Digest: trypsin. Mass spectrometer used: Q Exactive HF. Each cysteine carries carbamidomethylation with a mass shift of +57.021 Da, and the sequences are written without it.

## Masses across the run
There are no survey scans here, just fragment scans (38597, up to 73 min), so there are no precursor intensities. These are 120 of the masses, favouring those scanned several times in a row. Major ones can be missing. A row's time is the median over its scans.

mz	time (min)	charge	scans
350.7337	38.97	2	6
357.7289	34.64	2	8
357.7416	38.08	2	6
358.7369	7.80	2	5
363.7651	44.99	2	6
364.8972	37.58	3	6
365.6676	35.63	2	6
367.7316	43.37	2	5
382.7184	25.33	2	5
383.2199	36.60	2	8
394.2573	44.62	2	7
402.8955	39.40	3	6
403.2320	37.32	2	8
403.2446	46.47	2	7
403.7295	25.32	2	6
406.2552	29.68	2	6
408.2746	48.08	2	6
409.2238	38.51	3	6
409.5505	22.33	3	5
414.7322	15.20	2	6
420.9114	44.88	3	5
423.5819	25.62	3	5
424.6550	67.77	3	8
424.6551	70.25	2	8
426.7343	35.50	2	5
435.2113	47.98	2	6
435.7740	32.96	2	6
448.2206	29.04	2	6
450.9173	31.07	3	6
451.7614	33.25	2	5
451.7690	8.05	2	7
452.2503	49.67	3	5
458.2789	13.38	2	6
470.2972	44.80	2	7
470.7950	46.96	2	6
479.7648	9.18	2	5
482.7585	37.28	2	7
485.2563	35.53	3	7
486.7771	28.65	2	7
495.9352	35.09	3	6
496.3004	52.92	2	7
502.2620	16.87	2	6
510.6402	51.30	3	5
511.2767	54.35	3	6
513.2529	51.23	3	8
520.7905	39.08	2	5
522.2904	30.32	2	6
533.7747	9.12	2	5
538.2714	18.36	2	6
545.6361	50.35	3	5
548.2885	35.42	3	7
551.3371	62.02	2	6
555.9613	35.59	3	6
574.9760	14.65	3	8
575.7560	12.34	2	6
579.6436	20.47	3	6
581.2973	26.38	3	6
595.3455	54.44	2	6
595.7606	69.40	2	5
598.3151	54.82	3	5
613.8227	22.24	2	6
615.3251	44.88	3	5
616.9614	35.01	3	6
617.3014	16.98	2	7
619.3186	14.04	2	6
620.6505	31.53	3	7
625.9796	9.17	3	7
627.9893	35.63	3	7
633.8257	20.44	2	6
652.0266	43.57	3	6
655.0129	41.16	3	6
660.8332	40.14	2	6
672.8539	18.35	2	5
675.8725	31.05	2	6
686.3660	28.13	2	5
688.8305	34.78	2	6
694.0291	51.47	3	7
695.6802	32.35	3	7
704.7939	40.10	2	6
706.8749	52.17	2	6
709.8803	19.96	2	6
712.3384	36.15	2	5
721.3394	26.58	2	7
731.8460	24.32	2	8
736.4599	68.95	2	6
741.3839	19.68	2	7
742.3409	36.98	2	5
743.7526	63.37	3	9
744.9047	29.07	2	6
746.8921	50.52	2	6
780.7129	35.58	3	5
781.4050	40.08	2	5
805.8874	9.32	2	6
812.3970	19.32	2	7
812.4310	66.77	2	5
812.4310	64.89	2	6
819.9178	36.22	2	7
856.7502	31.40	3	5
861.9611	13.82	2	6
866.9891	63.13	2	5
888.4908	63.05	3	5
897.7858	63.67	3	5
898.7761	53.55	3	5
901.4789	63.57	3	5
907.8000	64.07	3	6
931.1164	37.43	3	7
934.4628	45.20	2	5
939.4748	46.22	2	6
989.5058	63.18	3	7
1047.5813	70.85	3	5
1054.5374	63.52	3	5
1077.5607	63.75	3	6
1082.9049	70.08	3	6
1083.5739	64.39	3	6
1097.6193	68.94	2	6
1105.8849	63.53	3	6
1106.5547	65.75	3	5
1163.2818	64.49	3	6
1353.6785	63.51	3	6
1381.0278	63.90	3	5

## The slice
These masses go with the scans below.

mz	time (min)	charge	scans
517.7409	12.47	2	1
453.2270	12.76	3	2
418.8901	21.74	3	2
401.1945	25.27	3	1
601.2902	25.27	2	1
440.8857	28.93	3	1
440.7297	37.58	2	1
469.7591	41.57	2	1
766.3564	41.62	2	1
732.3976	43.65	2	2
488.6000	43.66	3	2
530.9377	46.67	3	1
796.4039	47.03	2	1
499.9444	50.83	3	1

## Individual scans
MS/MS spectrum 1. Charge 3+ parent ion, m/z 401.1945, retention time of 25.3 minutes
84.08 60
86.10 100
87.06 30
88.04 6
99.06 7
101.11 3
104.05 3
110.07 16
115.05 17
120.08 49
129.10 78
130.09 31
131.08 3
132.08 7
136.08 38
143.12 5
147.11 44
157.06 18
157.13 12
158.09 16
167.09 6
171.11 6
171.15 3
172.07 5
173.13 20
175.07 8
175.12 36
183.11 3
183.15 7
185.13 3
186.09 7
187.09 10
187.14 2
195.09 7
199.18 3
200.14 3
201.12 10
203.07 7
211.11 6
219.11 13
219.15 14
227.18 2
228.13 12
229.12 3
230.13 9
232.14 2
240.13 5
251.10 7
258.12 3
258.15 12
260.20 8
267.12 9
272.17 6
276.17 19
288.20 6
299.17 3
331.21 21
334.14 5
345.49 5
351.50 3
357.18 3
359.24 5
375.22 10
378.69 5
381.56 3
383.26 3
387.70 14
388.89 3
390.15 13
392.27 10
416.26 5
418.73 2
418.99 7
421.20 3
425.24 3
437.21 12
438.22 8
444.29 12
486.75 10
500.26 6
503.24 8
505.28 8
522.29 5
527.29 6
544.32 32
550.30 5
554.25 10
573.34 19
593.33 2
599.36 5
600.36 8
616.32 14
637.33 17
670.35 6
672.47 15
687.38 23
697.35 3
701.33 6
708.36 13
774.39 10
Sequence: SDYKDAFVEK (99%)
Annotated peaks:
m/z 84.08: K-NH3 immonium
m/z 88.04: D immonium
m/z 101.11: K immonium
m/z 120.08: F immonium
m/z 129.10: y1-H2O+
m/z 130.09: y1-NH3+
m/z 136.08: Y immonium
m/z 147.11: y1+
m/z 175.07: a2+
m/z 203.07: b2+
m/z 258.15: y2-H2O+
m/z 375.22: y3+
m/z 418.73: y7++
m/z 500.26: y8++
m/z 522.29: y4+
m/z 593.33: y5+
m/z 708.36: y6+

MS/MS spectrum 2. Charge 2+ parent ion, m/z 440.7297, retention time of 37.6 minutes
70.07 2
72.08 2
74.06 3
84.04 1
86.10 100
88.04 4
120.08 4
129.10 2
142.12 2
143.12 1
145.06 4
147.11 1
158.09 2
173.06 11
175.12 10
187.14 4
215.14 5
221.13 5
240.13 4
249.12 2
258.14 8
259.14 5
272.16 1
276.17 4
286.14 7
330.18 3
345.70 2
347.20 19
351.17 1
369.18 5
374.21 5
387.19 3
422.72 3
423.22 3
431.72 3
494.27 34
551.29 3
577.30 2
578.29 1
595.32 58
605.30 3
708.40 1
Sequence: DGLTFATR (99%)
Annotated peaks:
m/z 74.06: T immonium
m/z 86.10: L/I immonium
m/z 88.04: a1+
m/z 120.08: F immonium
m/z 145.06: a2+
m/z 158.09: y1-NH3+
m/z 173.06: b2+
m/z 175.12: y1+
m/z 187.14: int. LT-CO
m/z 215.14: int. LT
m/z 221.13: int. TF-CO
m/z 249.12: int. TF
m/z 258.14: a3+
m/z 259.14: y2-NH3+
m/z 272.16: int. GLT
m/z 276.17: y2+
m/z 286.14: b3+
m/z 330.18: y3-NH3+
m/z 345.70: y6-H2O++
m/z 347.20: y3+
m/z 369.18: b4-H2O+
m/z 374.21: y7-H2O++
m/z 387.19: b4+
m/z 431.72: precursor-H2O++
m/z 494.27: y4+
m/z 577.30: y5-H2O+
m/z 578.29: y5-NH3+
m/z 595.32: y5+
m/z 708.40: y6+

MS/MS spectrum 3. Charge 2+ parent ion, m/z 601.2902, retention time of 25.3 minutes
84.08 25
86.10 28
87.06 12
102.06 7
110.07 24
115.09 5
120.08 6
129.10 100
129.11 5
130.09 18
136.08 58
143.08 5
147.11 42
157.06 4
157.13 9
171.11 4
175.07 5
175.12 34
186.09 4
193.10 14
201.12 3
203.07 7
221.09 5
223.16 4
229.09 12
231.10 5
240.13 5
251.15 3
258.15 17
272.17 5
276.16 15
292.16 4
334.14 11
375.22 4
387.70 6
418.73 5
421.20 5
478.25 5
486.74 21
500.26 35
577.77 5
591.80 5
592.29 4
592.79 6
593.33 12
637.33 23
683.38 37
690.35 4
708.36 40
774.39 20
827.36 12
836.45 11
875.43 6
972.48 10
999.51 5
Same neutral mass as scan 1, at another charge and at about the same time. Recurring here: scan 1's b2+, y1+, y3+, y5+, y6+, y7++ and y8++.
Sequence: SDYKDAFVEK (99%)
Annotated peaks:
m/z 84.08: K-NH3 immonium
m/z 102.06: E immonium
m/z 120.08: F immonium
m/z 129.10: y1-H2O+
m/z 130.09: y1-NH3+
m/z 136.08: Y immonium
m/z 147.11: y1+
m/z 175.07: a2+
m/z 203.07: b2+
m/z 258.15: y2-H2O+
m/z 276.16: y2+
m/z 334.14: int. DAF
m/z 375.22: y3+
m/z 418.73: y7++
m/z 500.26: y8++
m/z 592.29: precursor-H2O++
m/z 592.79: precursor-H2O++ isotope
m/z 593.33: y5+
m/z 690.35: y6-H2O+
m/z 708.36: y6+
m/z 827.36: b7+
m/z 836.45: y7+
m/z 999.51: y8+

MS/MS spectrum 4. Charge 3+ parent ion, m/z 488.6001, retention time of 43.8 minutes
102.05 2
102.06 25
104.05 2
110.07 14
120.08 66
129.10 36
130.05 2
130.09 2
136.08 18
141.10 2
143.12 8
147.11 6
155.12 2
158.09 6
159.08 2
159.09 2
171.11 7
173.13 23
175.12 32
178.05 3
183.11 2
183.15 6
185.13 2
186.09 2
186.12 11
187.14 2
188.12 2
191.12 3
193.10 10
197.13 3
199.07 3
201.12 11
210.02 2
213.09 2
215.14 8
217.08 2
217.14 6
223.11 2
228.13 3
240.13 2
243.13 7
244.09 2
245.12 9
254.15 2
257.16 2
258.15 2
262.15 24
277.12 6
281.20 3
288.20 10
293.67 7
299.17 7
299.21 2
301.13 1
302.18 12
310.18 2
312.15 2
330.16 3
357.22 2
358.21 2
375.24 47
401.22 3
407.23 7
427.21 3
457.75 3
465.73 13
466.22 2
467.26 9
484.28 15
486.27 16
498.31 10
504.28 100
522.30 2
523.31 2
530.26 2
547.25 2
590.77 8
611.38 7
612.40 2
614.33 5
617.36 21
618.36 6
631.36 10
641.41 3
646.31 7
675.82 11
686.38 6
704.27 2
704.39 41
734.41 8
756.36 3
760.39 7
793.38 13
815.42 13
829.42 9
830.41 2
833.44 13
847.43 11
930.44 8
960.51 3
Sequence: GKLNAFESLELSR (98%)
Annotated peaks:
m/z 102.06: E immonium
m/z 120.08: F immonium
m/z 141.10: b3-H2O++
m/z 158.09: y1-NH3+
m/z 173.13: int. SL-CO
m/z 175.12: y1+
m/z 183.11: int. SL-H2O
m/z 186.09: int. NA
m/z 186.12: b2+
m/z 188.12: y3++
m/z 199.07: int. ES-H2O
m/z 201.12: int. SL
m/z 215.14: int. LE-CO
m/z 217.08: int. ES
m/z 228.13: int. LN
m/z 243.13: int. LE
m/z 245.12: y2-NH3+
m/z 262.15: y2+
m/z 277.12: int. FE
m/z 281.20: b3-H2O+
m/z 299.17: int. LNA
m/z 299.21: b3+
m/z 312.15: int. ESL-H2O
m/z 330.16: int. ESL
m/z 357.22: y3-H2O+
m/z 358.21: y3-NH3+
m/z 375.24: y3+
m/z 467.26: b5-NH3+
m/z 484.28: b5+
m/z 486.27: y4-H2O+
m/z 504.28: y4+
m/z 614.33: b6-NH3+
m/z 617.36: y5+
m/z 631.36: b6+
m/z 686.38: y6-H2O+
m/z 704.39: y6+
m/z 760.39: b7+
m/z 815.42: y7-H2O+
m/z 829.42: b8-H2O+
m/z 830.41: b8-NH3+
m/z 833.44: y7+
m/z 847.43: b8+
m/z 960.51: b9+

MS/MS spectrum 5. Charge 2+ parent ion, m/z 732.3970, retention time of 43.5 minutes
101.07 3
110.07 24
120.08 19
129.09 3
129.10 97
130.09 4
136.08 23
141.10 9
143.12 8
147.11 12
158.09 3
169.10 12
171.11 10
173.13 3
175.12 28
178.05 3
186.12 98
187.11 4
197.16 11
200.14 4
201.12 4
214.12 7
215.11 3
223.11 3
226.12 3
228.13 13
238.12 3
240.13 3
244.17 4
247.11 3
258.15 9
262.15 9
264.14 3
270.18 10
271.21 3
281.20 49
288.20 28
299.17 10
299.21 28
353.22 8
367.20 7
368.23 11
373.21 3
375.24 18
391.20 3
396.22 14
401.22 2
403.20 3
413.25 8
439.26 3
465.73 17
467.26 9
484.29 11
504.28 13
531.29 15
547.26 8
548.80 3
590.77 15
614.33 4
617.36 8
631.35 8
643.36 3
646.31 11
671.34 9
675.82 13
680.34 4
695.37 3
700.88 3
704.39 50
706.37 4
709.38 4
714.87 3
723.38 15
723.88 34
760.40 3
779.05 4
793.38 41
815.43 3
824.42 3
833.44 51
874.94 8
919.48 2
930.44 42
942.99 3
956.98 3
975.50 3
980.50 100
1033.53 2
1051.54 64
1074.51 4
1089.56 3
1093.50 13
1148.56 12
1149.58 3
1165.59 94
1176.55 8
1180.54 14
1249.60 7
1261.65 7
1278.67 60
Same neutral mass as scan 4, at another charge and at about the same time. Recurring here: that scan's b7+, y1+, y2+, y3+, y4+, y5+, y6+ and y7+.
Sequence: GKLNAFESLELSR (99%)
Annotated peaks:
m/z 120.08: F immonium
m/z 158.09: y1-NH3+
m/z 169.10: b2-NH3+
m/z 173.13: int. SL-CO
m/z 175.12: y1+
m/z 186.12: b2+
m/z 200.14: int. LN-CO
m/z 201.12: int. SL
m/z 228.13: int. LN
m/z 262.15: y2+
m/z 271.21: a3+
m/z 281.20: b3-H2O+
m/z 299.17: int. LNA
m/z 299.21: b3+
m/z 375.24: y3+
m/z 396.22: b4-NH3+
m/z 413.25: b4+
m/z 467.26: b5-NH3+
m/z 484.29: b5+
m/z 504.28: y4+
m/z 614.33: b6-NH3+
m/z 617.36: y5+
m/z 631.35: b6+
m/z 695.37: y12-NH3++
m/z 704.39: y6+
m/z 723.88: precursor-NH3++
m/z 760.40: b7+
m/z 815.43: y7-H2O+
m/z 833.44: y7+
m/z 980.50: y8+
m/z 1033.53: y9-H2O+
m/z 1051.54: y9+
m/z 1089.56: b10+
m/z 1148.56: y10-NH3+
m/z 1165.59: y10+
m/z 1261.65: y11-NH3+
m/z 1278.67: y11+

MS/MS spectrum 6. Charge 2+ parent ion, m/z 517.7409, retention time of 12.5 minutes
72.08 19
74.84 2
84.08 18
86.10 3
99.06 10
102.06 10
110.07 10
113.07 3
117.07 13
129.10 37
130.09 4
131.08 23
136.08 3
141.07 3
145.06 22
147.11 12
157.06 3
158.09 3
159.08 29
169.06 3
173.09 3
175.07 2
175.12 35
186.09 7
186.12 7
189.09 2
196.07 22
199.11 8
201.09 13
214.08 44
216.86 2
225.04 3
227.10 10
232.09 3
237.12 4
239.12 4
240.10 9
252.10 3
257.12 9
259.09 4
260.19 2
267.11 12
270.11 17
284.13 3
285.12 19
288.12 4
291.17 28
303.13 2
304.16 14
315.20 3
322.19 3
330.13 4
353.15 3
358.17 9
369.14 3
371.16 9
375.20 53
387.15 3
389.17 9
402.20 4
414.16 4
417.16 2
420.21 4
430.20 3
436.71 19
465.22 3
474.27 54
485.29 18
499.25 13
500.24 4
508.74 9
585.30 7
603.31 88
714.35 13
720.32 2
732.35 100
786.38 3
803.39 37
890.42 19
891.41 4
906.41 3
Sequence: GSSAEEVAER (99%)
Annotated peaks:
m/z 72.08: V immonium
m/z 102.06: E immonium
m/z 117.07: a2+
m/z 131.08: int. SA-CO
m/z 141.07: int. SA-H2O
m/z 145.06: b2+
m/z 157.06: int. SS-H2O
m/z 158.09: y1-NH3+
m/z 159.08: int. SA
m/z 173.09: int. AE-CO
m/z 175.07: int. SS
m/z 175.12: y1+
m/z 201.09: int. AE
m/z 214.08: b3-H2O+
m/z 232.09: b3+
m/z 259.09: int. EE
m/z 270.11: int. SAE-H2O
m/z 285.12: b4-H2O+
m/z 288.12: int. SAE
m/z 303.13: b4+
m/z 304.16: y2+
m/z 330.13: int. AEE
m/z 358.17: y3-NH3+
m/z 375.20: y3+
m/z 402.20: y7++
m/z 414.16: b5-H2O+
m/z 417.16: int. SAEE
m/z 436.71: y8-H2O++
m/z 474.27: y4+
m/z 585.30: y5-H2O+
m/z 603.31: y5+
m/z 732.35: y6+
m/z 803.39: y7+
m/z 890.42: y8+

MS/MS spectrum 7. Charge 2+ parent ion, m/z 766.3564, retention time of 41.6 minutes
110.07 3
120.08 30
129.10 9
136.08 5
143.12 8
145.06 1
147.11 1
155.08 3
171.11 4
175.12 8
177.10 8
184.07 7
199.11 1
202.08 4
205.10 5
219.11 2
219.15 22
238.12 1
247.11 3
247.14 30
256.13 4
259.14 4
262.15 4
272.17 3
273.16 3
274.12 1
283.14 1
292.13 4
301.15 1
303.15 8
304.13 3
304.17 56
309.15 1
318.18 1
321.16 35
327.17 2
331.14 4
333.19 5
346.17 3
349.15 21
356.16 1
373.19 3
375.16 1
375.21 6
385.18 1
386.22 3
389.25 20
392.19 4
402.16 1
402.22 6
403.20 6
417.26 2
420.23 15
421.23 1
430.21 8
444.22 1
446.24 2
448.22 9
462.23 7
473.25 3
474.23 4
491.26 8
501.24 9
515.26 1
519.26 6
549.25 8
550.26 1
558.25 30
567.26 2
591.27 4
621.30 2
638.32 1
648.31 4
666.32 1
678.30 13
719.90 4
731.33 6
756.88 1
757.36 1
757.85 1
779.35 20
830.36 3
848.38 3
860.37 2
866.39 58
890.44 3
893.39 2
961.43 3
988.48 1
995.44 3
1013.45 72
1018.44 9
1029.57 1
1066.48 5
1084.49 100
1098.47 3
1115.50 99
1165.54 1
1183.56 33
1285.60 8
Sequence: GSGFVAFSTSEEASR (99%)
Annotated peaks:
m/z 120.08: F immonium
m/z 143.12: int. VA-CO
m/z 145.06: b2+
m/z 171.11: int. VA
m/z 175.12: y1+
m/z 177.10: int. GF-CO
m/z 184.07: b3-H2O+
m/z 202.08: b3+
m/z 205.10: int. GF
m/z 219.11: int. AF
m/z 219.15: int. FV-CO
m/z 247.14: int. FV
m/z 262.15: y2+
m/z 274.12: int. SGF-H2O
m/z 292.13: int. SGF
m/z 304.17: int. GFV
m/z 318.18: int. FVA
m/z 321.16: a4+
m/z 331.14: b4-H2O+
m/z 333.19: y3+
m/z 349.15: b4+
m/z 430.21: b5-H2O+
m/z 444.22: y4-H2O+
m/z 448.22: b5+
m/z 462.23: y4+
m/z 491.26: a6+
m/z 501.24: b6-H2O+
m/z 519.26: b6+
m/z 591.27: y5+
m/z 648.31: b7-H2O+
m/z 666.32: b7+
m/z 678.30: y6+
m/z 779.35: y7+
m/z 848.38: y8-H2O+
m/z 866.39: y8+
m/z 995.44: y9-H2O+
m/z 1013.45: y9+
m/z 1066.48: y10-H2O+
m/z 1084.49: y10+
m/z 1165.54: y11-H2O+
m/z 1183.56: y11+

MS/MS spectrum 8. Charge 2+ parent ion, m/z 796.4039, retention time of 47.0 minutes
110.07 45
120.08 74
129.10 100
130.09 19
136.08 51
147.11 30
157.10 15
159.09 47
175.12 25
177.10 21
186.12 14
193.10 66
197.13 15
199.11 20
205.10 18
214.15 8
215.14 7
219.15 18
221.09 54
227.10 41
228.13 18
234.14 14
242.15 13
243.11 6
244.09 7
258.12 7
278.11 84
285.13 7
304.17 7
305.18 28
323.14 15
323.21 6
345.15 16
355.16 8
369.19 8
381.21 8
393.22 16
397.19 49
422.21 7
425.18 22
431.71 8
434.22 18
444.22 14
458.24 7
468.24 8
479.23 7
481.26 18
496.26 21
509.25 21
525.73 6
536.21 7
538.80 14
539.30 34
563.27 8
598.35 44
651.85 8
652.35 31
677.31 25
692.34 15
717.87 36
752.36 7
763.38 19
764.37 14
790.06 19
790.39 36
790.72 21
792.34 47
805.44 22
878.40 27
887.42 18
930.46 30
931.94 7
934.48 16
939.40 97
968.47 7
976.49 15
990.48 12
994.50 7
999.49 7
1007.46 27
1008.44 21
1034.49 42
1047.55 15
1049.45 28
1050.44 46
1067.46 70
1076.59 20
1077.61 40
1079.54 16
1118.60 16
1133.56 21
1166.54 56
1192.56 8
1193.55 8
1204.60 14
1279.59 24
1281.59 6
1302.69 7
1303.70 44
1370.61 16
Sequence: ISWAVFCEPPKEK at M+1 (85%)
Annotated peaks:
m/z 120.08: F immonium
m/z 129.10: y1-H2O+
m/z 130.09: y1-NH3+
m/z 147.11: y1+
m/z 159.09: W immonium
m/z 369.19: b3-H2O+
m/z 444.22: y7++
m/z 458.24: b4+
m/z 539.30: b5-H2O+
m/z 598.35: y5+
m/z 887.42: y7+
m/z 1034.49: y8+
m/z 1133.56: y9+
m/z 1204.60: y10+

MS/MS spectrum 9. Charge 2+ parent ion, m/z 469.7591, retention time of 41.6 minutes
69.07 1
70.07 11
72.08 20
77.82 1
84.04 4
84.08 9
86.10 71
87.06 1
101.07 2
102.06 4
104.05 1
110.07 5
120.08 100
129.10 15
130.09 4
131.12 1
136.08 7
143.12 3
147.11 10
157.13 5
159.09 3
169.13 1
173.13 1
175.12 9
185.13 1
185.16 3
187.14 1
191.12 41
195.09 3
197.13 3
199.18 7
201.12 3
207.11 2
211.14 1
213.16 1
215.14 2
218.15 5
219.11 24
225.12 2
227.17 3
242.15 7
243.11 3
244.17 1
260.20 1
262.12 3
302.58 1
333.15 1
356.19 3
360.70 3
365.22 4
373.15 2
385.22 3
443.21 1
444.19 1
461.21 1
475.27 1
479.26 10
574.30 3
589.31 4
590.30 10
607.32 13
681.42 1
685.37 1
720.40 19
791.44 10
Sequence: FALQNFAK (50%); or FAIQNFAK (50%)
Annotated peaks for the first candidate:
m/z 84.04: Q-NH3 immonium
m/z 84.08: K-NH3 immonium
m/z 86.10: L/I immonium
m/z 87.06: N immonium
m/z 101.07: Q immonium
m/z 120.08: F immonium
m/z 129.10: y1-H2O+
m/z 130.09: y1-NH3+
m/z 147.11: y1+
m/z 157.13: int. AL-CO
m/z 185.13: int. AL
m/z 191.12: a2+
m/z 201.12: y2-NH3+
m/z 218.15: y2+
m/z 219.11: b2+
m/z 242.15: int. LQ
m/z 243.11: int. QN
m/z 262.12: int. NF
m/z 333.15: int. NFA
m/z 356.19: int. LQN
m/z 360.70: y6++
m/z 365.22: y3+
m/z 461.21: int. QNFA
m/z 479.26: y4+
m/z 574.30: b5+
m/z 590.30: y5-NH3+
m/z 607.32: y5+
m/z 720.40: y6+
m/z 791.44: y7+

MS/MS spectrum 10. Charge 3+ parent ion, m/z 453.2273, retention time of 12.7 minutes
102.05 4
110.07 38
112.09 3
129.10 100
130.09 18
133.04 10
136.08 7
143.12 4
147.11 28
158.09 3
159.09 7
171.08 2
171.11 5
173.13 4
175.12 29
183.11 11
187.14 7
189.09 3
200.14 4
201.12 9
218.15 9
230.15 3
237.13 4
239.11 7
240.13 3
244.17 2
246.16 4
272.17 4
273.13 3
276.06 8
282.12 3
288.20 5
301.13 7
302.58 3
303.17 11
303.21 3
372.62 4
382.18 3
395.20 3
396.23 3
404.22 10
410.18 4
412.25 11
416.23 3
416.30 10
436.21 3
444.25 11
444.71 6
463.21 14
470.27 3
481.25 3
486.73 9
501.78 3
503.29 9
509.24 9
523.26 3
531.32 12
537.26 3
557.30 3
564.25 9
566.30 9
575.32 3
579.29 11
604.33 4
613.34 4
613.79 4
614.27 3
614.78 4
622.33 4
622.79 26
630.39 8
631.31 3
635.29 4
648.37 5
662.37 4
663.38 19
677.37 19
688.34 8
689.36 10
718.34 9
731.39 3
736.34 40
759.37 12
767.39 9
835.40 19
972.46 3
Sequence: LGNTHVTATCGAR (99%)
Annotated peaks:
m/z 110.07: H immonium
m/z 112.09: R-NH3 immonium
m/z 133.04: C(cam) immonium
m/z 143.12: a2+
m/z 158.09: y1-NH3+
m/z 171.11: b2+
m/z 175.12: y1+
m/z 246.16: y2+
m/z 303.17: y3+
m/z 410.18: int. GNTH
m/z 463.21: y4+
m/z 486.73: y9++
m/z 523.26: b5+
m/z 537.26: y10++
m/z 564.25: y5+
m/z 604.33: b6-H2O+
m/z 613.79: y12-H2O++
m/z 614.27: y12-NH3++
m/z 614.78: y12-NH3++ isotope
m/z 622.33: b6+
m/z 622.79: y12++
m/z 635.29: y6+
m/z 718.34: y7-H2O+
m/z 736.34: y7+
m/z 835.40: y8+
m/z 972.46: y9+

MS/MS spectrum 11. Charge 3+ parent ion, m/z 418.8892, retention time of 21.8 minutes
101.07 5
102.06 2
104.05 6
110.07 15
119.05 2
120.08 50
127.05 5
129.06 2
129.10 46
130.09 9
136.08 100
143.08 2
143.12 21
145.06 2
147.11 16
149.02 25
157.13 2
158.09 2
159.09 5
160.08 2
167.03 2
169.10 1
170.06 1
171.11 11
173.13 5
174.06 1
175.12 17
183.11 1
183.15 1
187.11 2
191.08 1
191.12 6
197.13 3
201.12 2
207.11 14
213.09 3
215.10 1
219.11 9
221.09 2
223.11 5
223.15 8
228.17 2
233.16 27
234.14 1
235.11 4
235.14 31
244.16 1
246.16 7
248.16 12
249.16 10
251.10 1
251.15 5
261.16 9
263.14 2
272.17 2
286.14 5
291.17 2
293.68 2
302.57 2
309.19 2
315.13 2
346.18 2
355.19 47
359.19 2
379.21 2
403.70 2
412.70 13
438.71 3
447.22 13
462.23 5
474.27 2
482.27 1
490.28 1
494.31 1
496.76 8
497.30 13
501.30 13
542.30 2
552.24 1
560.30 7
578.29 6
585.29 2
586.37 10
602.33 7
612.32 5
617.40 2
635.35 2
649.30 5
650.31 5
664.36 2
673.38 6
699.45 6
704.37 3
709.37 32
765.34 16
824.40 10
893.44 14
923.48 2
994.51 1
Sequence: LFAVDPDGHKR (98%)
Annotated peaks:
m/z 110.07: H immonium
m/z 120.08: F immonium
m/z 158.09: y1-NH3+
m/z 175.12: y1+
m/z 233.16: a2+
m/z 261.16: b2+
m/z 286.14: int. AVD
m/z 346.18: y6-H2O++
m/z 355.19: y6++
m/z 403.70: y7-H2O++
m/z 412.70: y7++
m/z 462.23: y8++
m/z 497.30: y4+
m/z 612.32: y5+
m/z 709.37: y6+
m/z 824.40: y7+
m/z 923.48: y8+
m/z 994.51: y9+

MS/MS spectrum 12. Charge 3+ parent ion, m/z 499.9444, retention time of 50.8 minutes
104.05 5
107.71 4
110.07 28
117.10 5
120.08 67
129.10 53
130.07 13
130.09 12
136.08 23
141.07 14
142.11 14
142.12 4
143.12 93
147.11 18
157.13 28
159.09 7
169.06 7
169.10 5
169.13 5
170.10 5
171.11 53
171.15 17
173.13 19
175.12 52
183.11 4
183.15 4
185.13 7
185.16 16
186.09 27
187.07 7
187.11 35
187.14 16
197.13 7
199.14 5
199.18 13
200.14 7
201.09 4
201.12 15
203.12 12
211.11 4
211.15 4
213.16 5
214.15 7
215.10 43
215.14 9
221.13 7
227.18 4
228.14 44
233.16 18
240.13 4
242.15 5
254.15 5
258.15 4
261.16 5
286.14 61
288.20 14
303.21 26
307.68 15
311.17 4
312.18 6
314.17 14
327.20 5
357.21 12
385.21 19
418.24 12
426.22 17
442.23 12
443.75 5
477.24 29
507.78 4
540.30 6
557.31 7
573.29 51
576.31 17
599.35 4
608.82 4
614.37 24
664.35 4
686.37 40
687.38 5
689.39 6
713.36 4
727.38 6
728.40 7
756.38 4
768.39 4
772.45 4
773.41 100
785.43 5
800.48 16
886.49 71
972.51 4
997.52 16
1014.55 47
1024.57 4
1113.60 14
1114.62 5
Sequence: VADVVQLSIFNHR (99%)
Annotated peaks:
m/z 110.07: H immonium
m/z 120.08: F immonium
m/z 143.12: a2+
m/z 171.11: b2+
m/z 171.15: int. VV-CO
m/z 173.13: int. LS-CO
m/z 175.12: y1+
m/z 183.11: int. LS-H2O
m/z 187.07: int. AD
m/z 187.11: int. DV-CO
m/z 199.14: int. VV
m/z 200.14: int. VQ-CO
m/z 201.12: int. LS
m/z 214.15: int. QL-CO
m/z 215.10: int. DV
m/z 228.14: int. VQ
m/z 233.16: int. IF-CO
m/z 242.15: int. QL
m/z 258.15: a3+
m/z 261.16: int. IF
m/z 286.14: b3+
m/z 312.18: y2+
m/z 314.17: int. DVV
m/z 327.20: int. VVQ
m/z 357.21: a4+
m/z 385.21: b4+
m/z 426.22: y3+
m/z 442.23: int. DVVQ
m/z 443.75: y7++
m/z 507.78: y8++
m/z 557.31: y9++
m/z 573.29: y4+
m/z 664.35: y11++
m/z 686.37: y5+
m/z 756.38: y6-NH3+
m/z 773.41: y6+
m/z 886.49: y7+
m/z 997.52: y8-NH3+
m/z 1014.55: y8+

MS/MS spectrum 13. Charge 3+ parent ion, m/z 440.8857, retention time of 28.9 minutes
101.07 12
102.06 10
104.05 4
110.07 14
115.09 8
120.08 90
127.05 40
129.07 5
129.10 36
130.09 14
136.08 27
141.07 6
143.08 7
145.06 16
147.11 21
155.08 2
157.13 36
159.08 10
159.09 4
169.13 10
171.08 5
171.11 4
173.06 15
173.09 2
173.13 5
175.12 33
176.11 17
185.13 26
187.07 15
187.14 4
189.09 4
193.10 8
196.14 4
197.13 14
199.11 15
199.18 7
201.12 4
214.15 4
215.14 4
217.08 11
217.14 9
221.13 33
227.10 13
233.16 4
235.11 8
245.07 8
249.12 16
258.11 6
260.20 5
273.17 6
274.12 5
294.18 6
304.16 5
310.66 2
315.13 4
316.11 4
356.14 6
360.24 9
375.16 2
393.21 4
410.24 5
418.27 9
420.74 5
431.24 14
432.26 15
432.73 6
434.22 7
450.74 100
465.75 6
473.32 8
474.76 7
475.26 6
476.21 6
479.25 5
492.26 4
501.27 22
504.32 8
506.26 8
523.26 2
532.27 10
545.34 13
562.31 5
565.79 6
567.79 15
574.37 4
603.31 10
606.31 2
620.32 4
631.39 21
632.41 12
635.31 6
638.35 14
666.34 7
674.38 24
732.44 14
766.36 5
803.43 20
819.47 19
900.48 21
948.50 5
Sequence: GDFTPEELKER (99%)
Annotated peaks:
m/z 102.06: E immonium
m/z 120.08: F immonium
m/z 145.06: a2+
m/z 173.06: b2+
m/z 175.12: y1+
m/z 273.17: y4++
m/z 304.16: y2+
m/z 356.14: int. PEE
m/z 393.21: y6-H2O++
m/z 432.26: y3+
m/z 450.74: y7++
m/z 492.26: y8-H2O++
m/z 501.27: y8++
m/z 545.34: y4+
m/z 565.79: y9-H2O++
m/z 674.38: y5+
m/z 803.43: y6+
m/z 900.48: y7+

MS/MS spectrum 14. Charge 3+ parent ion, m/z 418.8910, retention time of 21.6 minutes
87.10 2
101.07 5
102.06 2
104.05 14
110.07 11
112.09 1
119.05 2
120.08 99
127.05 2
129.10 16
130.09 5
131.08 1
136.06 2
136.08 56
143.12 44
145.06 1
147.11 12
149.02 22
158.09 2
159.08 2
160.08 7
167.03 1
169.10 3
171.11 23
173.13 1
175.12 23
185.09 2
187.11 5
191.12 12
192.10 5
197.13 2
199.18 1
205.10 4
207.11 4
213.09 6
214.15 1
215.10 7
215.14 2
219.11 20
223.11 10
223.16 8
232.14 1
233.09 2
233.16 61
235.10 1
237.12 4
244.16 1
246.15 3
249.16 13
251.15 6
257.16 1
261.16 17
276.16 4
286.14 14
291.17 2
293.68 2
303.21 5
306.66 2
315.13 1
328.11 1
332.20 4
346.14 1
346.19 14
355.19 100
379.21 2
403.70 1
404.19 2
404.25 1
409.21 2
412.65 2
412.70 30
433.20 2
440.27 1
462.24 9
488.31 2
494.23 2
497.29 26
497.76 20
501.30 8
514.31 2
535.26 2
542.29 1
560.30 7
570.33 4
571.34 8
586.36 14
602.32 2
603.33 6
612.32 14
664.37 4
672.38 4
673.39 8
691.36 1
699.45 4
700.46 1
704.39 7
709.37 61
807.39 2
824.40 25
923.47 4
Same precursor as scan 11 and at about the same time. The peaks in common include that scan's y4+, y5+, y6+, y6++, y7+, y7++, y8+ and y8++.
Sequence: LFAVDPDGHKR (99%)
Annotated peaks:
m/z 110.07: H immonium
m/z 112.09: R-NH3 immonium
m/z 120.08: F immonium
m/z 143.12: int. AV-CO
m/z 158.09: y1-NH3+
m/z 171.11: int. AV
m/z 175.12: y1+
m/z 185.09: int. DP-CO
m/z 187.11: int. VD-CO
m/z 191.12: int. FA-CO
m/z 213.09: int. DP
m/z 215.10: int. VD
m/z 219.11: int. FA
m/z 233.16: a2+
m/z 261.16: b2+
m/z 286.14: int. AVD
m/z 303.21: y2+
m/z 306.66: y5++
m/z 328.11: int. DPD
m/z 332.20: b3+
m/z 346.19: y6-H2O++
m/z 355.19: y6++
m/z 403.70: y7-H2O++
m/z 404.19: y7-NH3++
m/z 412.70: y7++
m/z 440.27: y3+
m/z 462.24: y8++
m/z 497.29: y4+
m/z 497.76: y9++
m/z 535.26: int. PDGHK
m/z 612.32: y5+
m/z 691.36: y6-H2O+
m/z 709.37: y6+
m/z 824.40: y7+
m/z 923.47: y8+

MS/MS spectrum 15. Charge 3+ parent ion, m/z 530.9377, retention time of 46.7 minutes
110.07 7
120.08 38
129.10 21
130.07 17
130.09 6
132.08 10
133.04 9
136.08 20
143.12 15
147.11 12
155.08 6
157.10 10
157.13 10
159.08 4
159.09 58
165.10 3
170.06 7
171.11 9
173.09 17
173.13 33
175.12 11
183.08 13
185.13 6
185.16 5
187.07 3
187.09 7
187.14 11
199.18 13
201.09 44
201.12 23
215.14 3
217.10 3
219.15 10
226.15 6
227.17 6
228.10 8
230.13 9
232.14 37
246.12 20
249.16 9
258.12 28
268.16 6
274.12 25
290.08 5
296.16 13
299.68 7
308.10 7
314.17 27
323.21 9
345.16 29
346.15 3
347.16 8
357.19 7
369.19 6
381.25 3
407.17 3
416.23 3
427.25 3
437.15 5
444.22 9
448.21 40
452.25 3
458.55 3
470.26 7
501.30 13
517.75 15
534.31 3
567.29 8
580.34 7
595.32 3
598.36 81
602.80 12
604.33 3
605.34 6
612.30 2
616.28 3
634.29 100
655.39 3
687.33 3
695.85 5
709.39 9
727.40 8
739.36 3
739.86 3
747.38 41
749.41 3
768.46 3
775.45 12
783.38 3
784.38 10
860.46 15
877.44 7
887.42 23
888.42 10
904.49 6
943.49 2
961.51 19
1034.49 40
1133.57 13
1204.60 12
Sequence: ISWAVFCEPPKEK (99%)
Annotated peaks:
m/z 120.08: F immonium
m/z 129.10: y1-H2O+
m/z 130.09: y1-NH3+
m/z 133.04: C(cam) immonium
m/z 147.11: y1+
m/z 159.09: W immonium
m/z 173.13: a2+
m/z 201.12: b2+
m/z 299.68: y5++
m/z 323.21: int. PPK
m/z 345.16: int. SWA
m/z 357.19: int. WAV
m/z 369.19: b3-H2O+
m/z 407.17: int. VFC
m/z 437.15: int. FCE
m/z 444.22: y7++
m/z 452.25: int. EPPK
m/z 501.30: y4+
m/z 517.75: y8++
m/z 567.29: y9++
m/z 580.34: y5-H2O+
m/z 598.36: y5+
m/z 602.80: y10++
m/z 687.33: y11-NH3++
m/z 695.85: y11++
m/z 709.39: y6-H2O+
m/z 727.40: y6+
m/z 739.36: y12++
m/z 739.86: y12++ isotope
m/z 887.42: y7+
m/z 1034.49: y8+
m/z 1133.57: y9+
m/z 1204.60: y10+

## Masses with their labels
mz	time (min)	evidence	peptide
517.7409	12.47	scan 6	GSSAEEVAER
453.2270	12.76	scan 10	LGNTHVTATCGAR
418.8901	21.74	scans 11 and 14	LFAVDPDGHKR
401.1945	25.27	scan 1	SDYKDAFVEK
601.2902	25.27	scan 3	SDYKDAFVEK
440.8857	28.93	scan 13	GDFTPEELKER
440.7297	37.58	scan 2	DGLTFATR
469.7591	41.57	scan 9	FALQNFAK (I or L uncertain)
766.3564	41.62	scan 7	GSGFVAFSTSEEASR
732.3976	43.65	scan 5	GKLNAFESLELSR
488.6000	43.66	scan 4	GKLNAFESLELSR
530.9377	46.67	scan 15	ISWAVFCEPPKEK
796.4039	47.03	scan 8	ISWAVFCEPPKEK at M+1
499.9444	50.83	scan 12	VADVVQLSIFNHR